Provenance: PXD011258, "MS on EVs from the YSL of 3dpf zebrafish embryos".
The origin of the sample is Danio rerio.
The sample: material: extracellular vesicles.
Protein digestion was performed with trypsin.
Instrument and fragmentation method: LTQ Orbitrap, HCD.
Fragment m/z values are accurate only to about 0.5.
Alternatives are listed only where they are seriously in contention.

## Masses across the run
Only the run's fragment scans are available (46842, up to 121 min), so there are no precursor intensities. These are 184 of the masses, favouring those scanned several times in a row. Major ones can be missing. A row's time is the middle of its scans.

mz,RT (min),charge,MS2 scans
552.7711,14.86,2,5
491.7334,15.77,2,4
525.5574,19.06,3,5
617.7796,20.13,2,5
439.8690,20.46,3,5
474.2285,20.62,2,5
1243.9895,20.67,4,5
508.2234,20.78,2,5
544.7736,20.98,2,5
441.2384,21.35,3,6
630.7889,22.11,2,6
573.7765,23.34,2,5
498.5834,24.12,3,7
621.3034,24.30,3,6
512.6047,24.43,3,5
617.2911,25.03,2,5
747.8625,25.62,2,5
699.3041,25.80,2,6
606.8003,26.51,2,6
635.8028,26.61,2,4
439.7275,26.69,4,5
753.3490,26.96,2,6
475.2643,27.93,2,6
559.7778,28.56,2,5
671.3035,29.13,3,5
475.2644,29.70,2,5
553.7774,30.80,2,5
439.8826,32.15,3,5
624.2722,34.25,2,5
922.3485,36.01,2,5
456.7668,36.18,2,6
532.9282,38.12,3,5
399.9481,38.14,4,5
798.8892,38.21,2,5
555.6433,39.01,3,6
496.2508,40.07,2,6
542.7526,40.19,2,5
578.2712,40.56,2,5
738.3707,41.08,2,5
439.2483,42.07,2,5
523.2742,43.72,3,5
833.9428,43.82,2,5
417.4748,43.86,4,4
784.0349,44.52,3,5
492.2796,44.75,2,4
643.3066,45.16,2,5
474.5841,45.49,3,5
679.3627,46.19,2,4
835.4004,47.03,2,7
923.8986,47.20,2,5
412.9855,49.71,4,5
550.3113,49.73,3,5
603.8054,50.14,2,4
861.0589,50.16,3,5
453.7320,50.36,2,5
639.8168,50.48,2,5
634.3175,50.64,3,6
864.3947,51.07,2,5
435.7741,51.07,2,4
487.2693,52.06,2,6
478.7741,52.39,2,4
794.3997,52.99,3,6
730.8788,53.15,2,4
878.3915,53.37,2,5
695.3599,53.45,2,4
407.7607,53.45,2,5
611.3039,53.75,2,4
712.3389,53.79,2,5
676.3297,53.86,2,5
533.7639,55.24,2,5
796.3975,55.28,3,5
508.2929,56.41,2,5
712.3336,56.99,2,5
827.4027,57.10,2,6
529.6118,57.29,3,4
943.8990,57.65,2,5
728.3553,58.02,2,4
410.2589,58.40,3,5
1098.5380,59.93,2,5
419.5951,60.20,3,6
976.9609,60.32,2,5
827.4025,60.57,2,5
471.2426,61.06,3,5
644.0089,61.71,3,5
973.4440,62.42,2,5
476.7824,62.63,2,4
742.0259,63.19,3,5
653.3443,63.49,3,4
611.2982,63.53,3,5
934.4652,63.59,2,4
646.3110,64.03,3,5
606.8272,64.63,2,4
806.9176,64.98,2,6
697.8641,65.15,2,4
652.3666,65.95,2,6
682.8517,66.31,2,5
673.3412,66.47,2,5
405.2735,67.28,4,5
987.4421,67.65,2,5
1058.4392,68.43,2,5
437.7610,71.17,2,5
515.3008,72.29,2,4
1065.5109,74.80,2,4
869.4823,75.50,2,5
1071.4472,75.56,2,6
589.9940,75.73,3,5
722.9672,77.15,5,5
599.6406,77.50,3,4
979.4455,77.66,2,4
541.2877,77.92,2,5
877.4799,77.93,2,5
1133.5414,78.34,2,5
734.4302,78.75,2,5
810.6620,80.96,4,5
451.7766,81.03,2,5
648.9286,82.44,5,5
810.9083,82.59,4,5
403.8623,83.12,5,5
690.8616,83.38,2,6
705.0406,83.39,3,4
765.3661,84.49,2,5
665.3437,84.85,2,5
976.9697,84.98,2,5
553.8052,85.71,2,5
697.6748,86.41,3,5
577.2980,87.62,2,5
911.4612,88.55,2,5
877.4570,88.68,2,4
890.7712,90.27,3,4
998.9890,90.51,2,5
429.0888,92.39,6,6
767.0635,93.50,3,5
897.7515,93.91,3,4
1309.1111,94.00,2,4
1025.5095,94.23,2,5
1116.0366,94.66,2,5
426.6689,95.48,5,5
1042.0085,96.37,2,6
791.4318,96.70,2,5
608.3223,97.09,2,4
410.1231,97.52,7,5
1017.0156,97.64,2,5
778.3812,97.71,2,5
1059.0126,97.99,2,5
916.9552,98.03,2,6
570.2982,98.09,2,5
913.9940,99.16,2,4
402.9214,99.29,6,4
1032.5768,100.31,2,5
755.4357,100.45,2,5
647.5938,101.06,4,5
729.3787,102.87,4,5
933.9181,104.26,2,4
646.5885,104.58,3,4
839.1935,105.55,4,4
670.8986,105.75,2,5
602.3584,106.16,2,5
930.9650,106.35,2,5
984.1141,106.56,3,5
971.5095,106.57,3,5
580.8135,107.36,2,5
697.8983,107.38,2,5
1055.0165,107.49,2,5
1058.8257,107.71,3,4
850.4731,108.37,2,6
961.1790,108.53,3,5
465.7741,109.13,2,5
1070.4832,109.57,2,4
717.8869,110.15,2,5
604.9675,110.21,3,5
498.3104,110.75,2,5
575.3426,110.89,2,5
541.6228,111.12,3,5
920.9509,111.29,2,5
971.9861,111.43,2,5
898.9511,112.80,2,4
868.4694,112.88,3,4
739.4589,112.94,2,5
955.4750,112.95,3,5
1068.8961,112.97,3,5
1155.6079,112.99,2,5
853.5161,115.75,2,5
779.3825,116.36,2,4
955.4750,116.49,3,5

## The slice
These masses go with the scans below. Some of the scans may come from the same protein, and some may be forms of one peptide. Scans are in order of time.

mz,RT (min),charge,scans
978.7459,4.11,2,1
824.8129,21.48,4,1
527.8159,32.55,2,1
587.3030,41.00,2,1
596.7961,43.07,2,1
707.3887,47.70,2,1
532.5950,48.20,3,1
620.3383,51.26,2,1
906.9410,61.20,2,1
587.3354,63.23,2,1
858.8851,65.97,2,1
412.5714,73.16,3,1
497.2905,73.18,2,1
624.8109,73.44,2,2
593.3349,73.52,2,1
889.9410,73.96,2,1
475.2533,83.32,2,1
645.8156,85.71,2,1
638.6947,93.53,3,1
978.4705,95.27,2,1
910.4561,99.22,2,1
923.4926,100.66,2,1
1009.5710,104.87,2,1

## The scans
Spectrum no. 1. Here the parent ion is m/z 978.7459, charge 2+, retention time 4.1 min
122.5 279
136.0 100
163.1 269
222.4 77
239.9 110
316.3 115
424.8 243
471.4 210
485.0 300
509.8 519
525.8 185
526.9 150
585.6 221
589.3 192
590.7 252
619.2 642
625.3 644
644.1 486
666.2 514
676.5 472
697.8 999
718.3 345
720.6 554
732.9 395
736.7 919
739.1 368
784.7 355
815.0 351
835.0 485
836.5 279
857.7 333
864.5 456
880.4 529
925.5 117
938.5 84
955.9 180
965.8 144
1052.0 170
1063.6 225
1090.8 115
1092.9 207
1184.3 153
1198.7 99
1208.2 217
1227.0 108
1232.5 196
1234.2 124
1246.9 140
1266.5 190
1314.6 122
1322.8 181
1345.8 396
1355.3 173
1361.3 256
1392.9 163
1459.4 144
Sequence: unidentified

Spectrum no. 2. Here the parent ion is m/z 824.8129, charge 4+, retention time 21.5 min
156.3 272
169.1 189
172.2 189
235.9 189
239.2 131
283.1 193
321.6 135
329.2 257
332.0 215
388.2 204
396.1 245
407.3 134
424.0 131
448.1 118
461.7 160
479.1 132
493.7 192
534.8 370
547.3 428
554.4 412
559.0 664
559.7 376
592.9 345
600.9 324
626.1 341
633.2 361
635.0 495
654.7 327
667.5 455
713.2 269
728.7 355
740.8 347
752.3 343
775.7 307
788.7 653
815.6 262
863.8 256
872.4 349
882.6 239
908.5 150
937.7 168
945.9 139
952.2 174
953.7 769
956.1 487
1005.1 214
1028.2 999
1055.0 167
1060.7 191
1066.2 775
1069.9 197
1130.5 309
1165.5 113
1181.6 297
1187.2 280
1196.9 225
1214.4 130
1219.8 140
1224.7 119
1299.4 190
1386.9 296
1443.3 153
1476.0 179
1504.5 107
Sequence: no confident match

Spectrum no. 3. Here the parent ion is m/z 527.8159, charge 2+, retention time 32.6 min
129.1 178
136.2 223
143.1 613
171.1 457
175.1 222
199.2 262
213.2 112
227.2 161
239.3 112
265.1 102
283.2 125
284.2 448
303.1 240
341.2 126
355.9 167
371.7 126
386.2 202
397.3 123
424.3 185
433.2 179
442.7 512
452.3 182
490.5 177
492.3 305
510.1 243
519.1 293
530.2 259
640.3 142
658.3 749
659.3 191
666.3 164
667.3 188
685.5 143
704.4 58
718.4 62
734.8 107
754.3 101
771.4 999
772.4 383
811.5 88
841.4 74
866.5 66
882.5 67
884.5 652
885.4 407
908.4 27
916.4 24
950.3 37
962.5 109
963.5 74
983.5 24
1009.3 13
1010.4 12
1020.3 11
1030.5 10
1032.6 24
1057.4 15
Sequence: AVIIEPEKR
Estimated confidence: 0.98
Matched peaks:
771.4,y6
658.3,y5
884.5,y7
143.1,a2
442.7,y7++
171.1,b2
284.2,b3
885.4,y7 isotope
772.4,y6 isotope
492.3,y8++
303.1,y2
175.1,y1
386.2,y6++
659.3,y5 isotope
640.3,y5-H2O
397.3,b4
265.1,y4++
754.3,y6-NH3
866.5,y7-H2O
983.5,y8

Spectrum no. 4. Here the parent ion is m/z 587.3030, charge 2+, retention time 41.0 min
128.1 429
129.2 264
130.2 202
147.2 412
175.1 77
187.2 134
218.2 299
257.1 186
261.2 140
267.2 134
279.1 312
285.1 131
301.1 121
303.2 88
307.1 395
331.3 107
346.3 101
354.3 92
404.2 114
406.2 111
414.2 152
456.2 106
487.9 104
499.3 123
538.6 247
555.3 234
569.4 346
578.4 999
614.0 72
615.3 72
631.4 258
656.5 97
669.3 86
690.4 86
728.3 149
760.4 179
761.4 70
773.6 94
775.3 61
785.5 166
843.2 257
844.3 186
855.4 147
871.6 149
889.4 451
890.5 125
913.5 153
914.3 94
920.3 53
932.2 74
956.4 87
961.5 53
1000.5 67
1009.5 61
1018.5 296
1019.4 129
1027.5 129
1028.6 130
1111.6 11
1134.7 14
Sequence: (ac)-IEEELGDKAK
Estimated confidence: 0.80
Matched peaks:
578.4,p-H2O++
889.4,y8
128.1,a1
147.2,y1
218.2,y2
1018.5,y9
631.4,y6
257.1,a2
760.4,y7
414.2,b3
267.2,b2-H2O
285.1,b2
1019.4,y9 isotope
1027.5,b9
890.5,y8 isotope
346.3,y3
956.4,b8
761.4,y7 isotope
1000.5,y9-H2O
1009.5,b9-H2O

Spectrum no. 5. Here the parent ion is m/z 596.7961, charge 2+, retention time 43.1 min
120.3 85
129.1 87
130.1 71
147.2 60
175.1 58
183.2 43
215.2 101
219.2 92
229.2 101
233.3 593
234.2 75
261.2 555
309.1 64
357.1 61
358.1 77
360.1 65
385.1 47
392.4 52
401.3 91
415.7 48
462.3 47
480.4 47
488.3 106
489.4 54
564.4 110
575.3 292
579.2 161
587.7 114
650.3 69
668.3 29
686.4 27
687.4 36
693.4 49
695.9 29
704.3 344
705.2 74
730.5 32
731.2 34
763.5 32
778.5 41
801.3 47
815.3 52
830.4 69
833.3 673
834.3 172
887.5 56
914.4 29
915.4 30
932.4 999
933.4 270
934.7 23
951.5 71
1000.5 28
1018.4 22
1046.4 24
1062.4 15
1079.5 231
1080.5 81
Sequence: IFVEESSPER
Estimated confidence: 0.99
Matched peaks:
932.4,y8
833.3,y7
233.3,a2
261.2,b2
704.3,y6
575.3,y5
933.4,y8 isotope
1079.5,y9
834.3,y7 isotope
587.7,p-H2O++
488.3,y4
401.3,y3
120.3,imm. F
1080.5,y9 isotope
360.1,b3
175.1,y1
815.3,y7-H2O
915.4,y8-NH3
914.4,y8-H2O
1000.5,b9-H2O
1018.4,b9
1062.4,y9-NH3

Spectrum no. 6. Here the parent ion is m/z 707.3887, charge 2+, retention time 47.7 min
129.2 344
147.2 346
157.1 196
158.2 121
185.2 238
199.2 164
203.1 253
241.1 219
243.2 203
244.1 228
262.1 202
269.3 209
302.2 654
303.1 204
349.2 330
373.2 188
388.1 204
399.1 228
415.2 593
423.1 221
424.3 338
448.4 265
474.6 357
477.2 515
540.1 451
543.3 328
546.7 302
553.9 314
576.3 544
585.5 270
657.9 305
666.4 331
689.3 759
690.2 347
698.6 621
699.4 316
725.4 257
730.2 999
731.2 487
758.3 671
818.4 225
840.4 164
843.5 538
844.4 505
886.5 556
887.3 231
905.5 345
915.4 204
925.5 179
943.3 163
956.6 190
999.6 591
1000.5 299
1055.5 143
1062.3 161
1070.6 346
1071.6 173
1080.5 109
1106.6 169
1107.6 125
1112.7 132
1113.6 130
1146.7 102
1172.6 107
Sequence: SDVILQGVSRPDK
Estimated confidence: 0.99
Matched peaks:
758.3,y7
302.2,b3
698.6,p-H2O++
415.2,b4
999.6,y9
886.5,y8
147.2,y1
129.2,y1-H2O
1000.5,y9 isotope
203.1,b2
185.2,b2-H2O
887.3,y8 isotope
244.1,y2-H2O
262.1,y2
1055.5,b10
1112.7,y10

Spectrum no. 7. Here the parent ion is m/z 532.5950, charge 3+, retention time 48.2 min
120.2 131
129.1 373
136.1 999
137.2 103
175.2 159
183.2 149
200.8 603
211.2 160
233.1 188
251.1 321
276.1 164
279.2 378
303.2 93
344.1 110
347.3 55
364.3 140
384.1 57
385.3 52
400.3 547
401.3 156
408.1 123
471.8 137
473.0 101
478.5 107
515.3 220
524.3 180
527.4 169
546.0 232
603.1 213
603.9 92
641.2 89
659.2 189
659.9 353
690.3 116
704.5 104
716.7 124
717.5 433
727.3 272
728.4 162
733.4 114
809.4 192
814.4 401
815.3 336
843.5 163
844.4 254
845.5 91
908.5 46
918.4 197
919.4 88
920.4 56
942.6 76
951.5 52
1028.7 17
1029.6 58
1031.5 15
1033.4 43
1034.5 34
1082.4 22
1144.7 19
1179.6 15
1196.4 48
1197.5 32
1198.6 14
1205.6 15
Sequence: YDLDFKSPDDPKR
Estimated confidence: 0.99
Matched peaks:
136.1,imm. Y
200.8,y3++
400.3,y3
814.4,y7
279.2,b2
251.1,a2
727.3,y6
515.3,y4
603.1,y10++
659.2,y11++
728.4,y6 isotope
175.2,y1
401.3,y3 isotope
364.3,y6++
471.8,y8++
120.2,imm. F
716.7,y12++
408.1,y7++
478.5,y12+++
303.2,y2
942.6,y8
1196.4,b10
1197.5,b10 isotope

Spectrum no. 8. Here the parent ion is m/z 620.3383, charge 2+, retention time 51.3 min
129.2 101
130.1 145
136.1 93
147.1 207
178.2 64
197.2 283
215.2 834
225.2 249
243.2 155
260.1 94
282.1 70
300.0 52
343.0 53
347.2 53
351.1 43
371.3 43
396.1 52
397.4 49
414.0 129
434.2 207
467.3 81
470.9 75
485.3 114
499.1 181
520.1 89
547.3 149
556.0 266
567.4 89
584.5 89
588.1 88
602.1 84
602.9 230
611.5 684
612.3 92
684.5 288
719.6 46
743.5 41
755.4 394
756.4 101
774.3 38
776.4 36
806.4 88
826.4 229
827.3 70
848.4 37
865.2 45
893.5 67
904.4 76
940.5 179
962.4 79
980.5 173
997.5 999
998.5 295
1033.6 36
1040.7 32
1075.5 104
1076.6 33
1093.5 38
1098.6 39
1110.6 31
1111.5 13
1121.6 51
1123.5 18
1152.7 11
Sequence: (ac)-SLGNAAHLSSIK
Estimated confidence: 0.75
Matched peaks:
997.5,y10
215.2,a2
611.5,p-H2O++
755.4,y7
998.5,y10 isotope
684.5,y6
556.0,y11++
225.2,b2-H2O
826.4,y8
147.1,y1
434.2,y4
499.1,y10++
940.5,y9
980.5,b10
243.2,b2
547.3,y5
130.1,b1
414.0,b4 or y8++
485.3,b5
1075.5,b11-H2O
129.2,y1-H2O
756.4,y7 isotope
260.1,y2
806.4,b8
467.3,b5-H2O
962.4,b10-H2O
470.9,y9++
827.3,y8 isotope
282.1,b3-H2O
893.5,b9
347.2,y3
300.0,b3
396.1,b4-H2O
1110.6,y11
1111.5,y11 isotope

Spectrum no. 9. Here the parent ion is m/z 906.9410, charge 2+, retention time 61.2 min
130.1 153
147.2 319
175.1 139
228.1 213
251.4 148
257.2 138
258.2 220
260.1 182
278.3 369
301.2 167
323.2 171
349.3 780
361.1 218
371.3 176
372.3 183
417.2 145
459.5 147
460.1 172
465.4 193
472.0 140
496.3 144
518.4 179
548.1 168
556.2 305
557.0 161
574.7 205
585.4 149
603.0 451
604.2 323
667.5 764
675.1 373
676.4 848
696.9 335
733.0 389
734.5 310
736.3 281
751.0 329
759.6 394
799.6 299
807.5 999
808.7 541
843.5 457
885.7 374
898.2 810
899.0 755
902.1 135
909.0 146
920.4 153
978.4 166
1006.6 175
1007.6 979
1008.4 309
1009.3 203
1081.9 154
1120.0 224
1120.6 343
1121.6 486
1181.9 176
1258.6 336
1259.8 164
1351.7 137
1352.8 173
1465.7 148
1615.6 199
Sequence: TPDNQHLSIAC(cam)NIAMK
Estimated confidence: 0.99
Matched peaks:
807.5,y7
1007.6,y9
676.4,b6-NH3 or b12++
898.2,p-H2O++
349.3,y3
808.7,y7 isotope
733.0,b13++
278.3,y2
1120.6,y10
147.2,y1
1008.4,y9 isotope
556.2,b5
736.3,y6
1006.6,b9
130.1,y1-NH3
920.4,y8
1351.7,b12

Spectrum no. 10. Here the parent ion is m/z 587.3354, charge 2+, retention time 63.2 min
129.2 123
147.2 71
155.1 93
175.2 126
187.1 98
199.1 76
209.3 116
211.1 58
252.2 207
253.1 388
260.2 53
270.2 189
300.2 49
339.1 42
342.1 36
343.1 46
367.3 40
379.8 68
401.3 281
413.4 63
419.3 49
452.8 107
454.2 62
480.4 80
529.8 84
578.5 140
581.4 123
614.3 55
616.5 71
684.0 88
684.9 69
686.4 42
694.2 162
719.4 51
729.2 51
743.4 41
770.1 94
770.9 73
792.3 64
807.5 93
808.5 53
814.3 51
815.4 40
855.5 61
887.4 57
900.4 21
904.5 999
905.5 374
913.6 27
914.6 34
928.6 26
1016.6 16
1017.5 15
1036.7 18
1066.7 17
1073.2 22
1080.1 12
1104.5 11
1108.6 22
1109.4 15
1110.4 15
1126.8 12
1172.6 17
Sequence: (+26)-DKPLLTAYAR
Estimated confidence: 0.70
Matched peaks:
904.5,y8
253.1,b2-NH3
905.5,y8 isotope
252.2,b2-H2O
270.2,b2
694.2,y6 or b6
578.5,p-H2O++
175.2,y1
581.4,y5
452.8,y8++
807.5,y7
808.5,y7 isotope
367.3,b3
928.6,b8

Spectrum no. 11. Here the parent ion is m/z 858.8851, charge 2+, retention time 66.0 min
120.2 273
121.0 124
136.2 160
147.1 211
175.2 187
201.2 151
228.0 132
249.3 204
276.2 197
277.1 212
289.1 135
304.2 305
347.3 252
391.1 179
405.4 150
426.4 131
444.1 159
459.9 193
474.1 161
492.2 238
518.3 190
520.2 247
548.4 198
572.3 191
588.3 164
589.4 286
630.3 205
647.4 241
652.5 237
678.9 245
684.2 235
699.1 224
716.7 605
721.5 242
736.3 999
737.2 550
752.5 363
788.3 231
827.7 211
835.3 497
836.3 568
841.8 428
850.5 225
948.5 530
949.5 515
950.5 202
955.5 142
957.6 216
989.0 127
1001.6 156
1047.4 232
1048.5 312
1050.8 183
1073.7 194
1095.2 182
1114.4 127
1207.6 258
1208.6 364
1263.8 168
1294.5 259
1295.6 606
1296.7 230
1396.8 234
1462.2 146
Sequence: SSFTSC(cam)VLVSEEDEK
Estimated confidence: 0.99
Matched peaks:
736.3,y6
737.2,y6 isotope
948.5,y8
835.3,y7
304.2,b3-H2O
1294.5,y11
1207.6,y10
520.2,y4
492.2,b5-H2O
1047.4,y9
147.1,y1 or a2
276.2,y2
391.1,y3

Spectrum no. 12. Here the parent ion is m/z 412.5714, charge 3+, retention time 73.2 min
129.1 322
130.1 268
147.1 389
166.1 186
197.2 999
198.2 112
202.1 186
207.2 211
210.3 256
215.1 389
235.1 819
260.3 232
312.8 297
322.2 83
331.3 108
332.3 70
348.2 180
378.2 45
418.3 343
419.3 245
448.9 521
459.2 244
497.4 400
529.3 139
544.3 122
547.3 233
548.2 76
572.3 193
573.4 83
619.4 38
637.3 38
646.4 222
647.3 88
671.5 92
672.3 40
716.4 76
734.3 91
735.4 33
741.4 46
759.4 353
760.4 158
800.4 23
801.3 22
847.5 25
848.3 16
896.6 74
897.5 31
Sequence: ELPHLVESALK
Estimated confidence: 0.99
Matched peaks:
448.9,y8++
497.4,y9++
147.1,y1
215.1,a2
759.4,y7
418.3,y4
129.1,y1-H2O
459.2,b4-H2O
547.3,y5
260.3,y2
646.4,y6
166.1,y3++
760.4,y7 isotope
529.3,y5-H2O
331.3,y3
647.3,y6 isotope
322.2,b3-H2O
548.2,y5 isotope
896.6,y8
741.4,y7-H2O
897.5,y8 isotope
800.4,b7-H2O

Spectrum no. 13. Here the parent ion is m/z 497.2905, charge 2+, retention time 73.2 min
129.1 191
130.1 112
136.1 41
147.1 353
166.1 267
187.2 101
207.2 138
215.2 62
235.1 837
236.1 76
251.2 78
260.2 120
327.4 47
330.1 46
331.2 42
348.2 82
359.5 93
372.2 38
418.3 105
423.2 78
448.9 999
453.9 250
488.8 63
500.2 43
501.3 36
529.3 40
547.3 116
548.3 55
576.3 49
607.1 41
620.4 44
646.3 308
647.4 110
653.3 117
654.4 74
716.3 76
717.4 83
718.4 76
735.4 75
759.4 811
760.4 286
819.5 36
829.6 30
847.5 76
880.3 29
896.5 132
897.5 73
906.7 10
Relative to scan 12, this peptide measures about 242.13 Da lighter. The peaks in common include scan 12's y1, y2, y4, y5, y6, y7, y8 and y8++.
Sequence: PHLVESALK
Estimated confidence: 0.99
Matched peaks:
448.9,y8++
235.1,b2
759.4,y7
147.1,y1
646.3,y6
760.4,y7 isotope
129.1,y1-H2O
207.2,a2
896.5,y8
260.2,y2
547.3,y5
647.4,y6 isotope
418.3,y4
717.4,b7-NH3
348.2,b3
716.3,b7-H2O
847.5,b8
897.5,y8 isotope
576.3,b5
330.1,b3-H2O
529.3,y5-H2O
819.5,a8
829.6,b8-H2O

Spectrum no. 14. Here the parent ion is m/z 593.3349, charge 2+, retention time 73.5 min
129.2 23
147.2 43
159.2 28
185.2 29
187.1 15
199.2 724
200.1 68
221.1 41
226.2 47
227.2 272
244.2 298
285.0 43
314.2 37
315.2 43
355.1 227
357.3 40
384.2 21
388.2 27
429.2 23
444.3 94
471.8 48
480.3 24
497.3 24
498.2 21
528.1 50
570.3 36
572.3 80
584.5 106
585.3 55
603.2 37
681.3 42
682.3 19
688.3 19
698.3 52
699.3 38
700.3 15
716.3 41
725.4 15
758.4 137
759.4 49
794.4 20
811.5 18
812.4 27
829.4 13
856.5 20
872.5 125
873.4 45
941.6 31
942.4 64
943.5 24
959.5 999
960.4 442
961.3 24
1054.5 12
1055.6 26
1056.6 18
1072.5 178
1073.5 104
Sequence: ILSNWQSLPK
Estimated confidence: 0.99
Matched peaks:
959.5,y8
199.2,a2
960.4,y8 isotope
244.2,y2
227.2,b2
1072.5,y9
758.4,y6
872.5,y7
584.5,p-H2O++
1073.5,y9 isotope
444.3,y4
572.3,y5
759.4,y6 isotope
226.2,y2-H2O
873.4,y7 isotope
147.2,y1
357.3,y3
314.2,b3
941.6,y8-H2O
159.2,imm. W
812.4,b7-NH3
1055.6,y9-NH3
480.3,y8++
129.2,y1-H2O
1056.6,y9-NH3 isotope
811.5,b7-H2O
725.4,b6-NH3
829.4,b7
1054.5,y9-H2O

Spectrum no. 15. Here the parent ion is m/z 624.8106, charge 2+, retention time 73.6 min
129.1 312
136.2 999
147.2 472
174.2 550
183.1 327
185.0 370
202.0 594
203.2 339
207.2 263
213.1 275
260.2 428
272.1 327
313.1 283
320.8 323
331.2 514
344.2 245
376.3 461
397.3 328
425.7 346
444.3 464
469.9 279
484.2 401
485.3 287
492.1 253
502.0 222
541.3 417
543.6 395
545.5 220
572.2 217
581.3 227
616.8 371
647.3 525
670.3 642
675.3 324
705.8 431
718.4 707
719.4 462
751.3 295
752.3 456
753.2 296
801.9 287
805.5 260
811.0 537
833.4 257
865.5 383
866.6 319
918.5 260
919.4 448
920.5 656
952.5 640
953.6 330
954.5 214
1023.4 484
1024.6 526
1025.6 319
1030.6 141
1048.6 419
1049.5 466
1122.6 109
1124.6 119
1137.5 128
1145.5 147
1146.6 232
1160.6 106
Sequence: NSEDEMVLALK
Estimated confidence: 0.99
Matched peaks:
202.0,b2
174.2,a2
331.2,y3 or b3
147.2,y1
444.3,y4
260.2,y2
543.6,y5
185.0,b2-NH3
129.1,y1-H2O
313.1,b3-H2O or y3-H2O
805.5,b7
918.5,y8 or b8
1030.6,y9-NH3

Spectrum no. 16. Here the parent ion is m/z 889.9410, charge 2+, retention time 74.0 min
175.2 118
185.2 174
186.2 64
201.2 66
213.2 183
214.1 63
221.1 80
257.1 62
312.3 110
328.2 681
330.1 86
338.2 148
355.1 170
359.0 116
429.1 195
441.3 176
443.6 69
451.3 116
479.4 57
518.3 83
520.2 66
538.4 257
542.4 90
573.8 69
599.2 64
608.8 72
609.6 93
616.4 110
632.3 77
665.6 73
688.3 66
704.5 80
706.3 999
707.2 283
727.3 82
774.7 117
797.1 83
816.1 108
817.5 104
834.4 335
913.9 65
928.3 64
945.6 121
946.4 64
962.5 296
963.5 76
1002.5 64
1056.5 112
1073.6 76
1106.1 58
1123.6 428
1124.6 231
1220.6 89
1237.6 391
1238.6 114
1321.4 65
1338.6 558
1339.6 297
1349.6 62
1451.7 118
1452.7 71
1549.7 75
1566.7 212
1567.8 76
Sequence: IVDITNC(cam)Q(deam)QPASLYR
Estimated confidence: 0.95
Matched peaks:
706.3,y6
328.2,b3
1338.6,y11
1123.6,y9
1237.6,y10
834.4,y7
1339.6,y11 isotope
707.2,y6 isotope
538.4,y4
1124.6,y9 isotope
1566.7,y13
213.2,b2
441.3,b4
185.2,a2
338.2,y2
945.6,b8 or y8-H2O
1451.7,y12
175.2,y1
451.3,y3
1238.6,y10 isotope
1056.5,b9-NH3
817.5,y7-NH3
542.4,b5
1220.6,y10-NH3
1073.6,b9
1567.8,y13 isotope
1549.7,y13-NH3
1452.7,y12 isotope
520.2,y4-H2O
688.3,y6-H2O
928.3,b8-NH3

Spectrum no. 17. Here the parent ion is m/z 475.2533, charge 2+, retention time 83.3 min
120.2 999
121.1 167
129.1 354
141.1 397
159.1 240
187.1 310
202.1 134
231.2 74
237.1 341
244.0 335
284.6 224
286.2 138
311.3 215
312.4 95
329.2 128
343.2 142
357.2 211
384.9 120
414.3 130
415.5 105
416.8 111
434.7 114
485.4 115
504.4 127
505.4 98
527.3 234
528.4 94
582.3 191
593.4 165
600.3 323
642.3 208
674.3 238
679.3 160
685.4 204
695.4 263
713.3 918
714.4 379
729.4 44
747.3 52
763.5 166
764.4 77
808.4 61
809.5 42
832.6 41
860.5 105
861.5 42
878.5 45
Sequence: ADGLKDLFA
Estimated confidence: 0.99
Matched peaks:
120.2,imm. F
713.3,b7
714.4,b7 isotope
237.1,y2
244.0,b3
600.3,b6
187.1,b2
695.4,b7-H2O
159.1,a2
357.2,b4
685.4,a7
582.3,b6-H2O
763.5,y7
593.4,y5
329.2,a4
485.4,b5
860.5,b8
764.4,y7 isotope
878.5,y8
832.6,a8

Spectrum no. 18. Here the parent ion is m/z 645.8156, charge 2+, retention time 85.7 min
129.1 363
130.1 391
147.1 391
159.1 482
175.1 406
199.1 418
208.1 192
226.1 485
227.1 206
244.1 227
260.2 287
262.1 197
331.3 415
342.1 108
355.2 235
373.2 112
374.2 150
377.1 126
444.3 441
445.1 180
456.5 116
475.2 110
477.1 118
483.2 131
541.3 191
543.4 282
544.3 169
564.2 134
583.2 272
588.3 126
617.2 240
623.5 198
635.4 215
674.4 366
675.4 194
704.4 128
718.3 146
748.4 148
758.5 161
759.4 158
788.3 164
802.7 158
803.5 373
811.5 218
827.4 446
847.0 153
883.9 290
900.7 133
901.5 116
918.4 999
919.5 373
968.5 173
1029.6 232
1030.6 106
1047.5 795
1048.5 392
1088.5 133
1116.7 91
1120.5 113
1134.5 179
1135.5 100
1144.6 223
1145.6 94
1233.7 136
Compared with scan 15, this peptide measures about 42.01 Da heavier. The peaks in common include scan 15's y1, y2, y4 and y5. Shifted by that mass: that scan's b2 to 244.1.
Sequence: (ac)-NSEDEMVLALK
Estimated confidence: 0.85
Matched peaks:
918.4,y8
1047.5,y9
226.1,b2-H2O
444.3,y4
331.3,y3
1048.5,y9 isotope
147.1,y1
130.1,y1-NH3
803.5,y7
919.5,y8 isotope
674.4,y6
129.1,a1
260.2,y2
543.4,y5
617.2,b5
355.2,b3-H2O
1029.6,y9-H2O
244.1,b2
1144.6,b10
675.4,y6 isotope
445.1,y4 isotope
1134.5,y10
748.4,b6
373.2,b3
1030.6,y9-H2O isotope
1135.5,y10 isotope
1145.6,b10 isotope

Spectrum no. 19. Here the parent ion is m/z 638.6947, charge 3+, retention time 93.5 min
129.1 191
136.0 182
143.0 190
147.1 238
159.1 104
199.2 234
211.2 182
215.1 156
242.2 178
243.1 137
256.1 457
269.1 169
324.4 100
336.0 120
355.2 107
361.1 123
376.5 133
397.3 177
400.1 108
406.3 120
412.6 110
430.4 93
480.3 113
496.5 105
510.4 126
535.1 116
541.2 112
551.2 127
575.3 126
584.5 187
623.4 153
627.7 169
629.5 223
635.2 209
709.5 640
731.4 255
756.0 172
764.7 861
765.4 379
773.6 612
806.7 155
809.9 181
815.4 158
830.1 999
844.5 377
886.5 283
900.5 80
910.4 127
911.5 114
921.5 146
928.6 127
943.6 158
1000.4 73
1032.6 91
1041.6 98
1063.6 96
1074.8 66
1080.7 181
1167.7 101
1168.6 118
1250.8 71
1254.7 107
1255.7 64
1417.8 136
Sequence: AALLQYSSHVIIEQTLK
Estimated confidence: 0.99
Matched peaks:
830.1,y14++
764.7,y13-H2O++
709.5,y12++
773.6,y13++
256.1,b3
844.5,y7
886.5,y15++
731.4,y6
147.1,y1
129.1,y1-H2O
143.0,b2
584.5,y10++
136.0,imm. Y
1080.7,y9
242.2,y2-H2O
627.7,y11++
943.6,y8
1417.8,y12
575.3,y10-H2O++
361.1,y3
480.3,b5-NH3
541.2,y9++
1254.7,y11
1167.7,y10
1063.6,y9-NH3
1255.7,y11 isotope

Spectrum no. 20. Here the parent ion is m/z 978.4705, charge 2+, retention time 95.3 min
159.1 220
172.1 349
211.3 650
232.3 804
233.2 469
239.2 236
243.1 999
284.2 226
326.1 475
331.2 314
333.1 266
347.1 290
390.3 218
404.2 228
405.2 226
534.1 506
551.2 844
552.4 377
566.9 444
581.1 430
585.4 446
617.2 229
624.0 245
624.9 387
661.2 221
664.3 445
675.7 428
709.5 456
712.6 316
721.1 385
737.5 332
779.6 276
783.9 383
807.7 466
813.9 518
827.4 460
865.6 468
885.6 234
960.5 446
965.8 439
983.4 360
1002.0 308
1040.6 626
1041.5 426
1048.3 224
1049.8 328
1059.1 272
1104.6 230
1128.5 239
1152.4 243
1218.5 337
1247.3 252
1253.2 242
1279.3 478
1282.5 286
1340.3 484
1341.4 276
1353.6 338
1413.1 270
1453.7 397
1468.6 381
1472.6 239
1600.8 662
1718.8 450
Sequence: GNAIFNGNQGGVYIFGDGR
Estimated confidence: 0.99
Matched peaks:
243.1,b3
551.2,y5
232.3,y2
1600.8,y15
1040.6,y10
827.4,y7
664.3,y6
1041.5,y10 isotope
1453.7,y14
552.4,y5 isotope
983.4,y9
172.1,b2
347.1,y3
1282.5,y12
617.2,b6
404.2,y4
661.2,y13-H2O++

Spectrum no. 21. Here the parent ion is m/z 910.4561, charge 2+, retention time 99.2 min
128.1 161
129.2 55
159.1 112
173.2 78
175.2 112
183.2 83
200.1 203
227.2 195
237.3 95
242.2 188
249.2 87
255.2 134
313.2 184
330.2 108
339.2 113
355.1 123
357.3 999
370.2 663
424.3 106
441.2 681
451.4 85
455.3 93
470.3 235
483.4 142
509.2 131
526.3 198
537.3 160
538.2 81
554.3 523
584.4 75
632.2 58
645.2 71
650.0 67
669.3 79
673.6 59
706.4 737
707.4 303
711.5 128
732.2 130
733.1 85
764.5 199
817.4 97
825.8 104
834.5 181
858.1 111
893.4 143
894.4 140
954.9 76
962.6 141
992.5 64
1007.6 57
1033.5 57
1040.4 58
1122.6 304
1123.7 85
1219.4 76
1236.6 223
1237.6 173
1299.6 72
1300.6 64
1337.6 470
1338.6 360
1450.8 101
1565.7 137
Compared with scan 16, this peptide measures about 41.03 Da heavier. Recurring here: scan 16's y1, y3, y6 and y7.
Sequence: (ac)-IVDITNC(cam)QQPASLYR
Estimated confidence: 0.85
Matched peaks:
706.4,y6
370.2,b3
1337.6,y11
1338.6,y11 isotope
1122.6,y9
707.4,y6 isotope
1236.6,y10
227.2,a2
834.5,y7
1237.6,y10 isotope
128.1,a1
483.4,b4
962.6,y8
1565.7,y13
255.2,b2
175.2,y1
1450.8,y12
817.4,y7-NH3
237.3,b2-H2O
455.3,a4
451.4,y3
1123.7,y9 isotope
669.3,y11++
1219.4,y10-NH3
584.4,b5

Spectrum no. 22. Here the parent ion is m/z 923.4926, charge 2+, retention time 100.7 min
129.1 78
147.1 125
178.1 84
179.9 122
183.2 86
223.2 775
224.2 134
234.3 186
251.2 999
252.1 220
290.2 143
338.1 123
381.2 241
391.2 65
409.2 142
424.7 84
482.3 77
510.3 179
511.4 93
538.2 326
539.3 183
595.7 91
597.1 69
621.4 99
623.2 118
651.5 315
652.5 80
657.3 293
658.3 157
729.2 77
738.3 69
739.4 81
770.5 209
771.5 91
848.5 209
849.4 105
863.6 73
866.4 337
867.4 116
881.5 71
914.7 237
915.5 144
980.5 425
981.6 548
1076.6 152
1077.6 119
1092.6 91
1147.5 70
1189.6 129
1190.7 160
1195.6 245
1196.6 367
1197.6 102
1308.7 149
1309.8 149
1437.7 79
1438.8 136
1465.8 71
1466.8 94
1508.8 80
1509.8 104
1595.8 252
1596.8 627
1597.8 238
Sequence: HLSAEISQPIIFEFSK
Estimated confidence: 0.99
Matched peaks:
251.2,b2
223.2,a2
980.5,y8
866.4,b8
538.2,b5
651.5,b6
657.3,y5
1595.8,y14
1195.6,y10
381.2,y3
914.7,p-H2O++
848.5,b8-H2O
770.5,y6
234.3,y2
510.3,y4
658.3,y5 isotope
1076.6,b10
1308.7,y11
1309.8,y11 isotope
409.2,b4
1189.6,b11
147.1,y1
338.1,b3
1077.6,b10 isotope
867.4,b8 isotope
771.5,y6 isotope
1508.8,y13
652.5,b6 isotope
129.1,y1-H2O
1465.8,b13
738.3,b7
391.2,b4-H2O

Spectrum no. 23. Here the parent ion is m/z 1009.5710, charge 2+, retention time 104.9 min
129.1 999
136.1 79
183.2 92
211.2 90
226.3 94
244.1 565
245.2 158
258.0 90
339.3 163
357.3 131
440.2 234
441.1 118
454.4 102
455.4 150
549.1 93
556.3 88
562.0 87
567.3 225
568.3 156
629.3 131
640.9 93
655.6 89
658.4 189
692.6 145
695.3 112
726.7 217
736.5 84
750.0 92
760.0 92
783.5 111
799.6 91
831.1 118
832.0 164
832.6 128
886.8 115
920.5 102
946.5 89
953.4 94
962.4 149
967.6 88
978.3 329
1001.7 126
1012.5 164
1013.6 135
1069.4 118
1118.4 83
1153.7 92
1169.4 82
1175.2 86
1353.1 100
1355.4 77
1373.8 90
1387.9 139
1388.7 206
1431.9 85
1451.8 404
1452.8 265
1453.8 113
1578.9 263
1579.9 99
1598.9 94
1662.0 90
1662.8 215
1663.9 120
Sequence: DLKPIPVVM(ox)LNLNDPVPK
Estimated confidence: 0.90
Matched peaks:
129.1,y1-H2O
244.1,y2
1451.8,y13
1452.8,y13 isotope
1578.9,b14
440.2,y4
567.3,b5
726.7,y13++
339.3,b3-H2O
357.3,b3
454.4,b4
1579.9,b14 isotope
211.2,b2-H2O
1662.0,y15
562.0,b10++

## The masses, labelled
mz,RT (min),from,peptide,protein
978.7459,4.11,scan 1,unknown,-
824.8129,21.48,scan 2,unknown,-
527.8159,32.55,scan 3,AVIIEPEKR,fbp1b
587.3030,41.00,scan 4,(ac)-IEEELGDKAK (uncertain),"eno3, if the peptide is right"
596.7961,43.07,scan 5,IFVEESSPER,col28a2a
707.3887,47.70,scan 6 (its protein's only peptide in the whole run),SDVILQGVSRPDK,itga5 (rests on one peptide)
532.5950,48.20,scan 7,YDLDFKSPDDPKR,eno3
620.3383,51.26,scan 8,(ac)-SLGNAAHLSSIK (uncertain),"vtg3, if the peptide is right"
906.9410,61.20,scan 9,TPDNQHLSIAC(cam)NIAMK,vtg3
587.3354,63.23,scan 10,(+26)-DKPLLTAYAR (uncertain),"vtg3, if the peptide is right"
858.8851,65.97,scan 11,SSFTSC(cam)VLVSEEDEK,fbp1b
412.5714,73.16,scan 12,ELPHLVESALK,vtg3
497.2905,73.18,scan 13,PHLVESALK,vtg3
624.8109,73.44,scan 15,NSEDEMVLALK,vtg3
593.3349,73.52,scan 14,ILSNWQSLPK,vtg3
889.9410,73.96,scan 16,IVDITNC(cam)Q(deam)QPASLYR,vtg3
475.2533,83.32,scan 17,ADGLKDLFA,vtg3
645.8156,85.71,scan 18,(ac)-NSEDEMVLALK,vtg3
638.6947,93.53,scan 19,AALLQYSSHVIIEQTLK,col28a2a
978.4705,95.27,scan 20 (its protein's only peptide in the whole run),GNAIFNGNQGGVYIFGDGR,fbxo11b (rests on one peptide)
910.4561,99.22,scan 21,(ac)-IVDITNC(cam)QQPASLYR,vtg3
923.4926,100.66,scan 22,HLSAEISQPIIFEFSK,vtg3
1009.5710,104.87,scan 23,DLKPIPVVM(ox)LNLNDPVPK,vtg3

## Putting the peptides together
- Scans 3 and 11: 2 peptides of Fructose-1,6-bisphosphatase 1 (fbp1b, Q7T337). These scans cover residues 88-111 of its 337 residues.
- Scans 5 and 19: 2 peptides of Collagen alpha-1(XXVIII) chain (col28a2a, F1QAB3). These scans cover residues 105-121 and 155-164 of its 1208 residues.
- Scans 9, 12, 13, 14, 15, 16, 17, 18, 21, 22 and 23: 9 peptides of Vitellogenin 3, phosvitinless isoform X1 (vtg3, A0AC58GPD5). These scans cover residues 55-65, 110-125, 194-208, 304-321, 484-494, 611-626, 695-703 and 724-733 of its 1265 residues. Scans 8 and 10 may belong here too.